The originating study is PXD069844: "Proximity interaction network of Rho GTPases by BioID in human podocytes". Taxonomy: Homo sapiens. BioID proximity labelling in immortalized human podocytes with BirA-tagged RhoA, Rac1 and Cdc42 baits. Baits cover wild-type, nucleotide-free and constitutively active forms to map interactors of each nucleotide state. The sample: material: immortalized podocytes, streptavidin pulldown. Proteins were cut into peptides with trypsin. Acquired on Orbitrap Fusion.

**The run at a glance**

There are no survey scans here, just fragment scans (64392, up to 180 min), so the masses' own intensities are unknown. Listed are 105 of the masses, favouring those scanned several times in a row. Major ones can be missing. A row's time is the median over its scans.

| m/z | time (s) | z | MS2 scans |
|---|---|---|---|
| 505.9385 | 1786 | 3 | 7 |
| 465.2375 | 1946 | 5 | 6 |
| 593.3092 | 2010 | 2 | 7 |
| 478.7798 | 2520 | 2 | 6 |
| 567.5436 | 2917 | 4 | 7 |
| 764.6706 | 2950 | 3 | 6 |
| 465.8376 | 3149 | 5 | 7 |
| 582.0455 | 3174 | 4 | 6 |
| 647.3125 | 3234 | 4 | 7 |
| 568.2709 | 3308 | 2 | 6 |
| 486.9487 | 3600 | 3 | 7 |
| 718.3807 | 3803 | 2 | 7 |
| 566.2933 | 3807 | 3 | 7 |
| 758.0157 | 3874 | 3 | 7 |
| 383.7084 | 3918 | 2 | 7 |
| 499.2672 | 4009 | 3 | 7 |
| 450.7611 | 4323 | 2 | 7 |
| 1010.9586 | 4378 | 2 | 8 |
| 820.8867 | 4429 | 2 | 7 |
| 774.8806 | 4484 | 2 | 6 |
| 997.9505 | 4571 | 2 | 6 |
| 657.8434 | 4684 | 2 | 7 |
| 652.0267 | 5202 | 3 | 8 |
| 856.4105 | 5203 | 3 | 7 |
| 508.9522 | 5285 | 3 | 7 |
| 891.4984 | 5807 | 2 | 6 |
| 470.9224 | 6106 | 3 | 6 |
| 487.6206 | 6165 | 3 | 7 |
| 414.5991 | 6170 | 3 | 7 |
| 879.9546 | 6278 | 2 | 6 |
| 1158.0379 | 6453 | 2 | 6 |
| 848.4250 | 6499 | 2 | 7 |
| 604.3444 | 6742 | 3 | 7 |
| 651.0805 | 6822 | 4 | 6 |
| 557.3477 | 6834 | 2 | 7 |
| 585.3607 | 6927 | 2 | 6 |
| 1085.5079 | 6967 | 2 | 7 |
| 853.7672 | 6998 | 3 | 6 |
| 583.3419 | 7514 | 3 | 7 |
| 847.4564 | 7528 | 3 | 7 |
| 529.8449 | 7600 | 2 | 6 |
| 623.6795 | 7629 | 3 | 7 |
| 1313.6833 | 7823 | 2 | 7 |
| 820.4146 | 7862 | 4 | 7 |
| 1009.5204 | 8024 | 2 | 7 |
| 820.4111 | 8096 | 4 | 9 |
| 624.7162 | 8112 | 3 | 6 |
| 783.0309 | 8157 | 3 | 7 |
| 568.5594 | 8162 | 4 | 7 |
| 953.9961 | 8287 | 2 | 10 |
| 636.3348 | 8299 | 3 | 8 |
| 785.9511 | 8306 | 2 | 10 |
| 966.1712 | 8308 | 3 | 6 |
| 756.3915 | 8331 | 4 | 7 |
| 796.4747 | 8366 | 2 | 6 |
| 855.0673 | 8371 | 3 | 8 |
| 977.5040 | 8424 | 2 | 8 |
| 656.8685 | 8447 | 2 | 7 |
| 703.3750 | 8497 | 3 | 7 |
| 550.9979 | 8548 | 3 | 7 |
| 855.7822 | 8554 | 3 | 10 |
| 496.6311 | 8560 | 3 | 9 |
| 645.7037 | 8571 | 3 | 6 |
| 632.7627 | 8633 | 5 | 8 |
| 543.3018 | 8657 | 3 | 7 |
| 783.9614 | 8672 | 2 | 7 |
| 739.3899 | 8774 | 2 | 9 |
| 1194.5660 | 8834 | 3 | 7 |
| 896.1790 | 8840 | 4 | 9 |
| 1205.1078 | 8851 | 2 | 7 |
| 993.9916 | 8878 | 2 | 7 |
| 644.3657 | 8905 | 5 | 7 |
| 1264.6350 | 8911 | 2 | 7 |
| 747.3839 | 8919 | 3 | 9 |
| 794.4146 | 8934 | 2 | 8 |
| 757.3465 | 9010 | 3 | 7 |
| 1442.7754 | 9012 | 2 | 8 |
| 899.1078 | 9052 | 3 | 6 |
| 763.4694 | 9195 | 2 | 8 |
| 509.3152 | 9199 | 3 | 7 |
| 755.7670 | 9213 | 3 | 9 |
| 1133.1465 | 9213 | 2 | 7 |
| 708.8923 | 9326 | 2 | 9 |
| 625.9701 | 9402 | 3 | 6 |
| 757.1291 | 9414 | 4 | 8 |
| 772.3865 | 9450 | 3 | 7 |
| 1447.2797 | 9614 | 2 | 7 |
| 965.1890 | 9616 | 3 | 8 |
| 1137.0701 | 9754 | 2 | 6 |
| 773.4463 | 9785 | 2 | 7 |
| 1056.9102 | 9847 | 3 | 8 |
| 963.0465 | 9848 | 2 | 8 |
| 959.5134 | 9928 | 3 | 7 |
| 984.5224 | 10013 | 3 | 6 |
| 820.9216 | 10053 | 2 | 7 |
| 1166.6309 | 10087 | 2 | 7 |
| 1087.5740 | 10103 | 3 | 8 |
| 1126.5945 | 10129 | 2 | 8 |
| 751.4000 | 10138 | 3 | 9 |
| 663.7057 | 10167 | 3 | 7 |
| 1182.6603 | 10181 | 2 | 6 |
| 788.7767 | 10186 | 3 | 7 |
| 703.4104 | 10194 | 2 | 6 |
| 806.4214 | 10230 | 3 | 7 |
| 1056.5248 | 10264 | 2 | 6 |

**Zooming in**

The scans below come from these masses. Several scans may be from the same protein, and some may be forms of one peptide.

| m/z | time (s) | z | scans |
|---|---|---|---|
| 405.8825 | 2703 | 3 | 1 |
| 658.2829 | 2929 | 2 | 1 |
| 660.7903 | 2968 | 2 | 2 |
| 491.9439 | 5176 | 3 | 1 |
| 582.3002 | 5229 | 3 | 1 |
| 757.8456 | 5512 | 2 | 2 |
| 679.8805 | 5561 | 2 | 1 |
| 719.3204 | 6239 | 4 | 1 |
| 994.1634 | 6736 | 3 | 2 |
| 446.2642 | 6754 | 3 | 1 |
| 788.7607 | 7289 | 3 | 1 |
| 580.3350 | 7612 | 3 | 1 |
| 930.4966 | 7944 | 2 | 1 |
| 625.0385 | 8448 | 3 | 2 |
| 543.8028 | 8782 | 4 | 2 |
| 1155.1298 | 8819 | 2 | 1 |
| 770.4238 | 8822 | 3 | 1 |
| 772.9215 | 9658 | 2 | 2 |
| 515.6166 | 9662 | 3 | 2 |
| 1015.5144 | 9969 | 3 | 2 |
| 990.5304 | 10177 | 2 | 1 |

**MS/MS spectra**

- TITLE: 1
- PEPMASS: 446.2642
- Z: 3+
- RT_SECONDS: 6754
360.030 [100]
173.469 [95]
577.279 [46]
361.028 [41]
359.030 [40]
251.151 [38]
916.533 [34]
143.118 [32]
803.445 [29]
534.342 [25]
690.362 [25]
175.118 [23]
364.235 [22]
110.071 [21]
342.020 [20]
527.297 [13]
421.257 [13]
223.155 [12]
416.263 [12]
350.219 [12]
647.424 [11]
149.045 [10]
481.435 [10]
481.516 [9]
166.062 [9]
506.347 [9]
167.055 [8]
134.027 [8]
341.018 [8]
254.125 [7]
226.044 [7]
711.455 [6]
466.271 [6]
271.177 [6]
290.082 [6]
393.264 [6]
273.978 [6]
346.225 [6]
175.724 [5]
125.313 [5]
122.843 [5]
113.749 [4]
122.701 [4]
Peptide call: AVIHLLLC[Carboxymethyl]QLR [almost certain]
Annotated peaks: 110.071 -> imm. H, 143.118 -> a2+, 175.118 -> y1+, 271.177 -> y2-NH3+, 350.219 -> VIH internal, 364.235 -> IHL internal, 393.264 -> a4+, 416.263 -> y3+, 421.257 -> b4+, 506.347 -> a5+, 527.297 -> y8++, 534.342 -> b5+, 577.279 -> y4+, 647.424 -> b6+, 690.362 -> y5+, 803.445 -> y6+, 916.533 -> y7+

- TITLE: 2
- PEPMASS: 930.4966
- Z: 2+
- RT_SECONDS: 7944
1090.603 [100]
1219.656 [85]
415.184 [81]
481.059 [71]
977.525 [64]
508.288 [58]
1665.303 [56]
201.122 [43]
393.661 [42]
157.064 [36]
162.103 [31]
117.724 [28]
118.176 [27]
Peptide call: IGDELLEINNQILYGR [highly likely]
Annotated peaks: 415.184 -> b4+, 508.288 -> y4+, 977.525 -> y8+, 1090.603 -> y9+, 1219.656 -> y10+

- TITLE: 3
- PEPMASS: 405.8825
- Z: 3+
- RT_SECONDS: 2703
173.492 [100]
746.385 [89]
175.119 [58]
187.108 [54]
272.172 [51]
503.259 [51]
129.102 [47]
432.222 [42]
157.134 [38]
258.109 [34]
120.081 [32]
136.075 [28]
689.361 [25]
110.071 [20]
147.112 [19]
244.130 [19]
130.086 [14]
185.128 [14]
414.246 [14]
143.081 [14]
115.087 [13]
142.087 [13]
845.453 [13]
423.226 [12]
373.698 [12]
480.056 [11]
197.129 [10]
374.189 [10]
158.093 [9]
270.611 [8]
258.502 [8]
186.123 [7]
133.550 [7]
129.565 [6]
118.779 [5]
Peptide call: LAADVGK[Carboxymethyl]AGAER [more likely than not]
Annotated peaks: 157.134 -> a2+, 158.093 -> y1-NH3+, 175.119 -> y1+, 185.128 -> b2+, 258.109 -> AAD internal, 373.698 -> y7++, 423.226 -> y8++, 432.222 -> y4+, 503.259 -> y5+, 689.361 -> y6+, 746.385 -> y7+, 845.453 -> y8+

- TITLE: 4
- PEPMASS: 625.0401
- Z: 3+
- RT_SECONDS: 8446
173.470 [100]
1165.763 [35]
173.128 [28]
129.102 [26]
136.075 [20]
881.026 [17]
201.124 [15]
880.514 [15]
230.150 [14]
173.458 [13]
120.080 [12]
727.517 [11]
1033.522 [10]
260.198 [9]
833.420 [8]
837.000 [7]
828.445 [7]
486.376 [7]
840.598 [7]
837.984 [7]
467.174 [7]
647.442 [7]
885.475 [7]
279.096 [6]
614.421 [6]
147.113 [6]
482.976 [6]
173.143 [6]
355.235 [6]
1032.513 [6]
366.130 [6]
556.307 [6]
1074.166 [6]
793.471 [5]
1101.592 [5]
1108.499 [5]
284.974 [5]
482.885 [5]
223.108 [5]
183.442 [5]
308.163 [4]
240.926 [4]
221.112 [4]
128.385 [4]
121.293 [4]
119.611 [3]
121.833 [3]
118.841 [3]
Peptide call: LSYDTKPEVILQLLLK [almost certain]
Annotated peaks: 129.102 -> y1-H2O+, 136.075 -> imm. Y, 147.113 -> y1+, 173.128 -> a2+, 201.124 -> b2+, 260.198 -> y2+, 355.235 -> ILQ internal, 366.130 -> SYD internal, 614.421 -> y5+, 727.517 -> y6+, 837.000 -> y14++, 840.598 -> y7+, 880.514 -> y15++, 1033.522 -> b9+, 1165.763 -> y10+

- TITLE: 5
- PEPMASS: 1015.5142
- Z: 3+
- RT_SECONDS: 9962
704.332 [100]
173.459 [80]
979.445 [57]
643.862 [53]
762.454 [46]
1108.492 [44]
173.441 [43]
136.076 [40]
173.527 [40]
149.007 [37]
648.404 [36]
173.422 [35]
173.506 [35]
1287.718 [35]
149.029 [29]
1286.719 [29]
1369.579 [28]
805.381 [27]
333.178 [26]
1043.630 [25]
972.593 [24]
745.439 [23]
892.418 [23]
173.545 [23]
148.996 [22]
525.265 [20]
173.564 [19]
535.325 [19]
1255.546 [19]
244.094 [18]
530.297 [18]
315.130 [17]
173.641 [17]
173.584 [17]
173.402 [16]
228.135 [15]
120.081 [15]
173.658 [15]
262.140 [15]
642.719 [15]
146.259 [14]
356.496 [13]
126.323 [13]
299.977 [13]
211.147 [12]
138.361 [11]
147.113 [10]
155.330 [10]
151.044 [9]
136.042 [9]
Peptide call: VAGPPILNPIANEIYLNFESSTPC[Carboxymethyl]LADK [almost certain]
Annotated peaks: 120.081 -> imm. F, 136.076 -> imm. Y, 147.113 -> y1+, 211.147 -> PI internal, 228.135 -> b3+, 244.094 -> NE internal, 262.140 -> y2+, 315.130 -> ANE internal, 333.178 -> y3+, 525.265 -> PIANE internal, 535.325 -> b6+, 648.404 -> b7+, 704.332 -> y6+, 745.439 -> b8-NH3+, 762.454 -> b8+, 805.381 -> y7+, 892.418 -> y8+, 972.593 -> b10+, 979.445 -> y9+, 1043.630 -> b11+, 1108.492 -> y10+, 1255.546 -> y11+, 1286.719 -> b13+, 1287.718 -> b13+ iso1, 1369.579 -> y12+

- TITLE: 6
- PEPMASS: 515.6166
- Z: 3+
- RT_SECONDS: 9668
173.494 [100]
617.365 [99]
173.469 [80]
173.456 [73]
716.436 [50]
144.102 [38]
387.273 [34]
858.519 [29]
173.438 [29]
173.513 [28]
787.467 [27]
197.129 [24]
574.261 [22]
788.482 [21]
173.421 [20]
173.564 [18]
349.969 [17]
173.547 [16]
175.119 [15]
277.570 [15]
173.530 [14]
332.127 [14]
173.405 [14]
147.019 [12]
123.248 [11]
Peptide call: EIC[Carboxymethyl]AVLAAVTEVIR [almost certain]
Annotated peaks: 175.119 -> y1+, 332.127 -> C[Carboxymethyl]AV internal, 387.273 -> y3+, 574.261 -> b5+, 617.365 -> y5+, 716.436 -> y6+, 787.467 -> y7+, 858.519 -> y8+

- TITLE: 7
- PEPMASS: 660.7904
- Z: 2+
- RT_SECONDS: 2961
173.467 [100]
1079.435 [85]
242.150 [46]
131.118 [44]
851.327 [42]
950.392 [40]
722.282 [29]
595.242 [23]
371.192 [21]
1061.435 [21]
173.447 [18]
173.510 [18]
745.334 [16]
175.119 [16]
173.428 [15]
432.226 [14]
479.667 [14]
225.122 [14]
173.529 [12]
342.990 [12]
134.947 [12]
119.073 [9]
Peptide call: LQEVEC[Carboxymethyl]EEQR [almost certain]
Annotated peaks: 175.119 -> y1+, 225.122 -> b2-NH3+, 242.150 -> b2+, 371.192 -> b3+, 432.226 -> y3+, 595.242 -> y9-H2O++, 722.282 -> y5+, 851.327 -> y6+, 950.392 -> y7+, 1061.435 -> y8-H2O+, 1079.435 -> y8+

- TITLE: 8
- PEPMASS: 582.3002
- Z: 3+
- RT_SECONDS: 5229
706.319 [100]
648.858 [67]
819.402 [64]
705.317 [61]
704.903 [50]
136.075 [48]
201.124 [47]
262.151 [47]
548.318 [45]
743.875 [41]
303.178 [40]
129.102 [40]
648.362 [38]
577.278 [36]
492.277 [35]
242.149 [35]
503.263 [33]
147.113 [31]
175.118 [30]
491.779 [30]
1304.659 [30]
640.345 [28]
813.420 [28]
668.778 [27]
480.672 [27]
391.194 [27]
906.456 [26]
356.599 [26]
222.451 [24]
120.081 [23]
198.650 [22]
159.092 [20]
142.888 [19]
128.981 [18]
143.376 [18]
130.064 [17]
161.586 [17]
Peptide call: LQQAKDEILEWESR [almost certain]
Annotated peaks: 159.092 -> imm. W, 175.118 -> y1+, 242.149 -> b2+, 262.151 -> y2+, 391.194 -> y3+, 577.278 -> y4+, 706.319 -> y5+, 743.875 -> y12-NH3++, 813.420 -> b7+, 819.402 -> y6+, 1304.659 -> y10+

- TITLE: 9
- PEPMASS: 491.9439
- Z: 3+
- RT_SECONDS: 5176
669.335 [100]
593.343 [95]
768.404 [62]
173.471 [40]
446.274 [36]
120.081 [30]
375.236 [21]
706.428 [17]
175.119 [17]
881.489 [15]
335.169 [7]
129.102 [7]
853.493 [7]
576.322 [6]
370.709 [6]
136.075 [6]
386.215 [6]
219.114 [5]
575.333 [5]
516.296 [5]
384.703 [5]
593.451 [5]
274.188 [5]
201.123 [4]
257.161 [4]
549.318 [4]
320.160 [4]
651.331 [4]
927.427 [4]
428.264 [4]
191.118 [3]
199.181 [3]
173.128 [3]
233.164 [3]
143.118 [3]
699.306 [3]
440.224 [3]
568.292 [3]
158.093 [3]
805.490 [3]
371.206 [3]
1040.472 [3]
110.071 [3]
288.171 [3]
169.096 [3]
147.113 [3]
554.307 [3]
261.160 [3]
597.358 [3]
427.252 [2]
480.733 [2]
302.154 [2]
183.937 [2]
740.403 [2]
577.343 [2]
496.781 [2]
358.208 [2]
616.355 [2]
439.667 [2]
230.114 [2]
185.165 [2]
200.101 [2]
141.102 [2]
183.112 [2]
Peptide call: TQRPADVIFATVR [almost certain]
Annotated peaks: 120.081 -> imm. F, 141.102 -> PA-CO internal, 158.093 -> y1-NH3+, 169.096 -> PA internal, 173.128 -> TV-CO internal, 175.119 -> y1+, 183.112 -> TV-H2O internal, 191.118 -> FA-CO internal, 201.123 -> TV internal, 219.114 -> FA internal, 230.114 -> b2+, 233.164 -> IF-CO internal, 257.161 -> y2-NH3+, 261.160 -> IF internal, 274.188 -> y2+, 288.171 -> y5-H2O++, 320.160 -> FAT internal, 335.169 -> b6++, 358.208 -> y3-NH3+, 375.236 -> y3+, 384.703 -> b7++, 386.215 -> b3+, 428.264 -> y4-H2O+, 440.224 -> RPAD internal, 446.274 -> y4+, 554.307 -> b5+, 575.333 -> y5-H2O+, 576.322 -> y5-NH3+, 593.343 -> y5+, 651.331 -> b6-H2O+, 669.335 -> b6+, 706.428 -> y6+, 740.403 -> a7+, 768.404 -> b7+, 805.490 -> y7+, 853.493 -> a8+, 881.489 -> b8+

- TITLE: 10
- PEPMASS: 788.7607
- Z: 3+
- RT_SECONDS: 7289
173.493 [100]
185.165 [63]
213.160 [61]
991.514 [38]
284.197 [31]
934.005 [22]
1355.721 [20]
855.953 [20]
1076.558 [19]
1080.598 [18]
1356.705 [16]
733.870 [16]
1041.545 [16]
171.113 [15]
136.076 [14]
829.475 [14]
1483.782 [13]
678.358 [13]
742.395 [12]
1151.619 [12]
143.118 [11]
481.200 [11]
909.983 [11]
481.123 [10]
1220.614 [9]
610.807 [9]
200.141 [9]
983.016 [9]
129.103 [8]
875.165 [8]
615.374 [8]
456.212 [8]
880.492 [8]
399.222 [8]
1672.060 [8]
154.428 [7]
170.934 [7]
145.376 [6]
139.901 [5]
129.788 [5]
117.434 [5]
Peptide call: IVAVDGVNIQGFANHDVVEVLR [almost certain]
Annotated peaks: 143.118 -> VA-CO internal, 171.113 -> VA internal, 185.165 -> a2+, 213.160 -> b2+, 284.197 -> b3+, 615.374 -> y5+, 678.358 -> y12++, 733.870 -> y13-NH3++, 742.395 -> y13++, 829.475 -> y7+, 855.953 -> y15++, 934.005 -> y17++, 991.514 -> y18++, 1076.558 -> y20++, 1080.598 -> y9+, 1151.619 -> y10+, 1355.721 -> y12+, 1483.782 -> y13+

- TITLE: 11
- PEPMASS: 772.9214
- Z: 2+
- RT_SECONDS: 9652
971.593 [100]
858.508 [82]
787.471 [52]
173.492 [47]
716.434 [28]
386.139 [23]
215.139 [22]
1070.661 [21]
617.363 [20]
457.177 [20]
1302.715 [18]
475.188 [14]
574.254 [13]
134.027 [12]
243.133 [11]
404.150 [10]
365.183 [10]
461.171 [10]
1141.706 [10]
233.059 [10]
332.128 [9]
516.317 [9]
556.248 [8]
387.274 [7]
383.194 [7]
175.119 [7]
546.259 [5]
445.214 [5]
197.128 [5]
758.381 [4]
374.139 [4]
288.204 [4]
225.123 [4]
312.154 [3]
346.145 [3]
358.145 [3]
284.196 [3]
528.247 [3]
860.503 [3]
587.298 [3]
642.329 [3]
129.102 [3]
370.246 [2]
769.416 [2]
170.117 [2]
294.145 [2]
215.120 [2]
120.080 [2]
Same neutral mass as scan 6, in a different charge state and at about the same time. The peaks in common include that scan's b5+, y1+, y3+, y5+, y6+, y7+ and y8+.
Peptide call: EIC[Carboxymethyl]AVLAAVTEVIR [almost certain]
Annotated peaks: 175.119 -> y1+, 215.139 -> a2+, 225.123 -> b2-H2O+, 233.059 -> C[Carboxymethyl]A internal, 243.133 -> b2+, 284.196 -> AVL internal, 288.204 -> y2+, 332.128 -> C[Carboxymethyl]AV internal, 346.145 -> IC[Carboxymethyl]A internal, 370.246 -> y3-NH3+, 386.139 -> b3-H2O+, 387.274 -> y3+, 404.150 -> b3+, 445.214 -> IC[Carboxymethyl]AV internal, 457.177 -> b4-H2O+, 475.188 -> b4+, 516.317 -> y4+, 546.259 -> a5+, 556.248 -> b5-H2O+, 574.254 -> b5+, 617.363 -> y5+, 716.434 -> y6+, 758.381 -> b7+, 787.471 -> y7+, 858.508 -> y8+, 971.593 -> y9+, 1070.661 -> y10+, 1141.706 -> y11+, 1302.715 -> y12+

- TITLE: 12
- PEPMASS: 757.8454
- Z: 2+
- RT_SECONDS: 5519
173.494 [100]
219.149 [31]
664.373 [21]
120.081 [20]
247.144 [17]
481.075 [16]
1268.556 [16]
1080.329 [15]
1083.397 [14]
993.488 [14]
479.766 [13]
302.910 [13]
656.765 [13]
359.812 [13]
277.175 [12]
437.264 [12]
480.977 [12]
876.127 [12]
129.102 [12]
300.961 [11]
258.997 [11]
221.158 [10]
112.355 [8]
Peptide call: FVC[Carboxymethyl]NDDVYSGPLK [highly likely]
Annotated peaks: 120.081 -> imm. F, 129.102 -> y1-H2O+, 219.149 -> a2+, 247.144 -> b2+, 664.373 -> y6+, 993.488 -> y9+, 1083.397 -> b9-H2O+, 1268.556 -> y11+

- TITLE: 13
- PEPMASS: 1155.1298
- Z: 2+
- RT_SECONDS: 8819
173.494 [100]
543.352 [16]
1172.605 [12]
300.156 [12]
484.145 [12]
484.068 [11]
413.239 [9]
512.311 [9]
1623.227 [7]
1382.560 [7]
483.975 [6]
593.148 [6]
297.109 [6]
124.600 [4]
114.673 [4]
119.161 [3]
Peptide call: GELLVLDLQGVGENLTDPSVIK [about even]
Annotated peaks: 300.156 -> b3+, 413.239 -> b4+, 512.311 -> b5+, 543.352 -> y5+

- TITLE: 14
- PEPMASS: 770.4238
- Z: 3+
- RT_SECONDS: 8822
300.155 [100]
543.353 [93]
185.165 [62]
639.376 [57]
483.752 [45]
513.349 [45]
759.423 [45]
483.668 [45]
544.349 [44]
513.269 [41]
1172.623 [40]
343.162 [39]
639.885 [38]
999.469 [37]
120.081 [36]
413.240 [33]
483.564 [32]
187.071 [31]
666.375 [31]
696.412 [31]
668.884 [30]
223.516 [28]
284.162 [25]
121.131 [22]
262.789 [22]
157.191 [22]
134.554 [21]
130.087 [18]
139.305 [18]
Peptide call: GELLVLDLQGVGENLTDPSVIK [highly likely]
Annotated peaks: 130.087 -> y1-NH3+, 187.071 -> b2+, 284.162 -> PSV internal, 300.155 -> b3+, 343.162 -> GVGE internal, 413.240 -> b4+, 543.353 -> y5+, 759.423 -> y7+, 1172.623 -> y11+

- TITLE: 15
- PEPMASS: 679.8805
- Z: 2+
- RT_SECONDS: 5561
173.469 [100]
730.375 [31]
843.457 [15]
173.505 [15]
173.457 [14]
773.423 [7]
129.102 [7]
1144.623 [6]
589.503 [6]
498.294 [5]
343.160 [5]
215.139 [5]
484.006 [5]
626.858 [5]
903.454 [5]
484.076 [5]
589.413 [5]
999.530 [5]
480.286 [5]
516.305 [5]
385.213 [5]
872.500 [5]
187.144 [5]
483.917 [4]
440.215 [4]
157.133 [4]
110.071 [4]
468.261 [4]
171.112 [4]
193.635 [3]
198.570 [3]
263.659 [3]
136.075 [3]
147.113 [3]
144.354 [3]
Peptide call: ITTSLLPINN[Deamidated]GSK [more likely than not]; or ITTSLLPIN[Deamidated]NGSK [less likely]
Annotated peaks (best match): 129.102 -> y1-H2O+, 147.113 -> y1+, 187.144 -> a2+, 215.139 -> b2+, 343.160 -> INN[Deamidated] internal, 385.213 -> b4-H2O+, 440.215 -> PINN[Deamidated] internal, 498.294 -> b5-H2O+, 516.305 -> b5+, 730.375 -> y7+, 843.457 -> y8+, 1144.623 -> y11+

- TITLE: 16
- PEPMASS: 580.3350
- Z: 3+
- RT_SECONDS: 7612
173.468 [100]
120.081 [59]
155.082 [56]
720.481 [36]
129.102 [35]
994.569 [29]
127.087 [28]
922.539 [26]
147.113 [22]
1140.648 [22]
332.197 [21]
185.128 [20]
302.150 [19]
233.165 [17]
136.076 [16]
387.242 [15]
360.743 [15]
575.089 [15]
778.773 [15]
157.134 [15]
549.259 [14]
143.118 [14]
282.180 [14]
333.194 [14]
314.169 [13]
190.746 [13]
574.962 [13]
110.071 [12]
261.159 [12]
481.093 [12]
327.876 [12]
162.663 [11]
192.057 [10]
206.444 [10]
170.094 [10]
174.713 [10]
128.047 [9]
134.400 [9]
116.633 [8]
Peptide call: GPFIAIFASDPHIIIK [highly likely]
Annotated peaks: 110.071 -> imm. H, 120.081 -> imm. F, 127.087 -> a2+, 129.102 -> y1-H2O+, 147.113 -> y1+, 155.082 -> b2+, 302.150 -> b3+, 332.197 -> FIA internal, 360.743 -> y6++, 720.481 -> y6+, 922.539 -> y8+, 1140.648 -> y10+

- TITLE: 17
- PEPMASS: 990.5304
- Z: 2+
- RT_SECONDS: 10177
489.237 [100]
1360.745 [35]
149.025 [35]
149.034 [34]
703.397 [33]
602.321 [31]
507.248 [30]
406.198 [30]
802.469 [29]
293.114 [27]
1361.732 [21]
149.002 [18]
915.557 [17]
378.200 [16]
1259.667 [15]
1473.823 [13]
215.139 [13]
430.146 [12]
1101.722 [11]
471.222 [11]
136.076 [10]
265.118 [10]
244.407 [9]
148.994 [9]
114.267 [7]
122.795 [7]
Peptide call: [Formyl]-TYLTITDTQLVNSLLEK [more likely than not]
Annotated peaks: 136.076 -> imm. Y, 215.139 -> LT internal, 265.118 -> a2+, 293.114 -> b2+, 378.200 -> a3+, 406.198 -> b3+, 489.237 -> b4-H2O+, 507.248 -> b4+, 602.321 -> b5-H2O+, 703.397 -> y6+, 802.469 -> y7+, 915.557 -> y8+, 1360.745 -> y12+, 1473.823 -> y13+

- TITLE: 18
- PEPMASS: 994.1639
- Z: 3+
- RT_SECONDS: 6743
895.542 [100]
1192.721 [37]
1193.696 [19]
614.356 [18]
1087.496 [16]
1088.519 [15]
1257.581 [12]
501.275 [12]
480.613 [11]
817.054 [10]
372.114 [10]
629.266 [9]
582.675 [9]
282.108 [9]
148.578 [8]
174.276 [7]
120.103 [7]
Peptide call: KTQEQDEEVGLGTEEDPSLPALLTQPR [about even]
Annotated peaks: 501.275 -> y4+, 614.356 -> y5+, 895.542 -> y8+, 1087.496 -> b9+, 1192.721 -> y11+, 1257.581 -> b11+

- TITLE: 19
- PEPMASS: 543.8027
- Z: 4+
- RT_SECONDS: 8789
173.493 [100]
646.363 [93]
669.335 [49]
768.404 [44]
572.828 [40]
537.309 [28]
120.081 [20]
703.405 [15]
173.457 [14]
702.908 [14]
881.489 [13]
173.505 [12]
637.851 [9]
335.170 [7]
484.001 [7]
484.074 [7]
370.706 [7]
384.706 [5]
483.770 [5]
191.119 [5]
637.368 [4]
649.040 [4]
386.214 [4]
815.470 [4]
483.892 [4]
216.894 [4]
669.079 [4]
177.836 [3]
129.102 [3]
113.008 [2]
Relative to scan 9, the neutral mass is about 698.37 Da heavier. Shared peaks include scan 9's b3+, b6+, b6++, b7+, b7++ and b8+.
Peptide call: TQRPADVIFATVRELVSGGR [highly likely]
Annotated peaks: 120.081 -> imm. F, 335.170 -> b6++, 384.706 -> b7++, 386.214 -> b3+, 537.309 -> y10++, 572.828 -> y11++, 637.851 -> y12-NH3++, 646.363 -> y12++, 669.335 -> b6+, 702.908 -> y13++, 703.405 -> y13++ iso1, 768.404 -> b7+, 881.489 -> b8+

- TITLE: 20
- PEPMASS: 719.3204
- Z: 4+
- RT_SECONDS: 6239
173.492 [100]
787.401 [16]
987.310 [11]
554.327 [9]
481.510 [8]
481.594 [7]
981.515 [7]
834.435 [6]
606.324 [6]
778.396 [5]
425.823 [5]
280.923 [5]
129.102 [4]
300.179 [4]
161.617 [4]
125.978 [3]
Peptide call: SNEHDDC[Carboxymethyl]QVTNPSTGHLFDLSSLSGR [about even]
Annotated peaks: 606.324 -> y6+, 778.396 -> y15-H2O++, 787.401 -> y15++, 834.435 -> y8+, 981.515 -> y9+, 987.310 -> b8+

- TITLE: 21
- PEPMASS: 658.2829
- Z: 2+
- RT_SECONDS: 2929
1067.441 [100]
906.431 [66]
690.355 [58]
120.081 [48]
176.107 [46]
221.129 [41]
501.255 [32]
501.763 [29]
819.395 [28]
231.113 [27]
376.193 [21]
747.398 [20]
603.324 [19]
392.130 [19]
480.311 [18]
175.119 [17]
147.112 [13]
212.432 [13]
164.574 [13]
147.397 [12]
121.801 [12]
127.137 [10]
Peptide call: FTC[Carboxymethyl]SESQVNSR [almost certain]
Annotated peaks: 120.081 -> imm. F, 175.119 -> y1+, 221.129 -> a2+, 231.113 -> b2-H2O+, 376.193 -> y3+, 392.130 -> b3-H2O+, 603.324 -> y5+, 690.355 -> y6+, 819.395 -> y7+, 906.431 -> y8+, 1067.441 -> y9+

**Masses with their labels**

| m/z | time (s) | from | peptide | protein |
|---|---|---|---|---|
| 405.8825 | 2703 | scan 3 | LAADVGK[Carboxymethyl]AGAER (uncertain) | SLC25A5, if the peptide is right |
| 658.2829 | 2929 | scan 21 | FTC[Carboxymethyl]SESQVNSR | IGF2R |
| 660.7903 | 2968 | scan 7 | LQEVEC[Carboxymethyl]EEQR | SNX1 |
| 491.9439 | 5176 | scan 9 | TQRPADVIFATVR | MCM7 |
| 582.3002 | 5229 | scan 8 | LQQAKDEILEWESR | SNX1 |
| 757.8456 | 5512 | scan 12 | FVC[Carboxymethyl]NDDVYSGPLK | IGF2R |
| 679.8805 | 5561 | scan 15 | ITTSLLPINN[Deamidated]GSK (uncertain) | SNX1, if the peptide is right |
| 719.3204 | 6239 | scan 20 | SNEHDDC[Carboxymethyl]QVTNPSTGHLFDLSSLSGR (uncertain) | IGF2R, if the peptide is right |
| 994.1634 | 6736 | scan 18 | KTQEQDEEVGLGTEEDPSLPALLTQPR (uncertain) | POLR1A, if the peptide is right |
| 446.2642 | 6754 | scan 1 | AVIHLLLC[Carboxymethyl]QLR | POLR1A |
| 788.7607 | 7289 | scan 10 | IVAVDGVNIQGFANHDVVEVLR | PATJ |
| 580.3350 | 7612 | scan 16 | GPFIAIFASDPHIIIK | KIDINS220 |
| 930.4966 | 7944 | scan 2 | IGDELLEINNQILYGR | PATJ |
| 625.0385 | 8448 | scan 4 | LSYDTKPEVILQLLLK | TRPM7 |
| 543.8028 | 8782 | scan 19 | TQRPADVIFATVRELVSGGR | MCM7 |
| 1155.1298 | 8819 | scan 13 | GELLVLDLQGVGENLTDPSVIK (uncertain) | TRPM7 (or a close relative), if the peptide is right |
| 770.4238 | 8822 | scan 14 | GELLVLDLQGVGENLTDPSVIK | TRPM7 (or a close relative) |
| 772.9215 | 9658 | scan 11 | EIC[Carboxymethyl]AVLAAVTEVIR | RRP12 |
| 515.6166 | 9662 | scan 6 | EIC[Carboxymethyl]AVLAAVTEVIR | RRP12 |
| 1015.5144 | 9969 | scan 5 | VAGPPILNPIANEIYLNFESSTPC[Carboxymethyl]LADK | IGF2R |
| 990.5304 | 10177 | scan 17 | [Formyl]-TYLTITDTQLVNSLLEK (uncertain) | RRP12, if the peptide is right |

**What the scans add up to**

- Scans 2 and 10: 2 peptides of InaD-like protein (PATJ, Q8NI35). These scans cover residues 418-439 and 1283-1298 of its 1801 residues.
- Scans 4 and 14: 2 peptides of Transient receptor potential cation channel subfamily M member 7 (TRPM7, Q96QT4). These scans cover residues 111-126 and 1761-1782 of its 1865 residues. 1 of the peptides could also come from a close relative. Scan 13 may belong here too.
- Scans 5, 12 and 21: 3 peptides of Cation-independent mannose-6-phosphate receptor (IGF2R, P11717). These scans cover residues 1040-1052, 1474-1484 and 1727-1754 of its 2491 residues. Scan 20 may belong here too.
- Scans 7 and 8: 2 peptides of Sorting nexin-1 (SNX1, Q13596). These scans cover residues 313-322 and 446-459 of its 522 residues. Scan 15 may belong here too.
- Scans 9 and 19: 2 peptides of DNA replication licensing factor MCM7 (MCM7, P33993). These scans cover residues 654-673 of its 719 residues.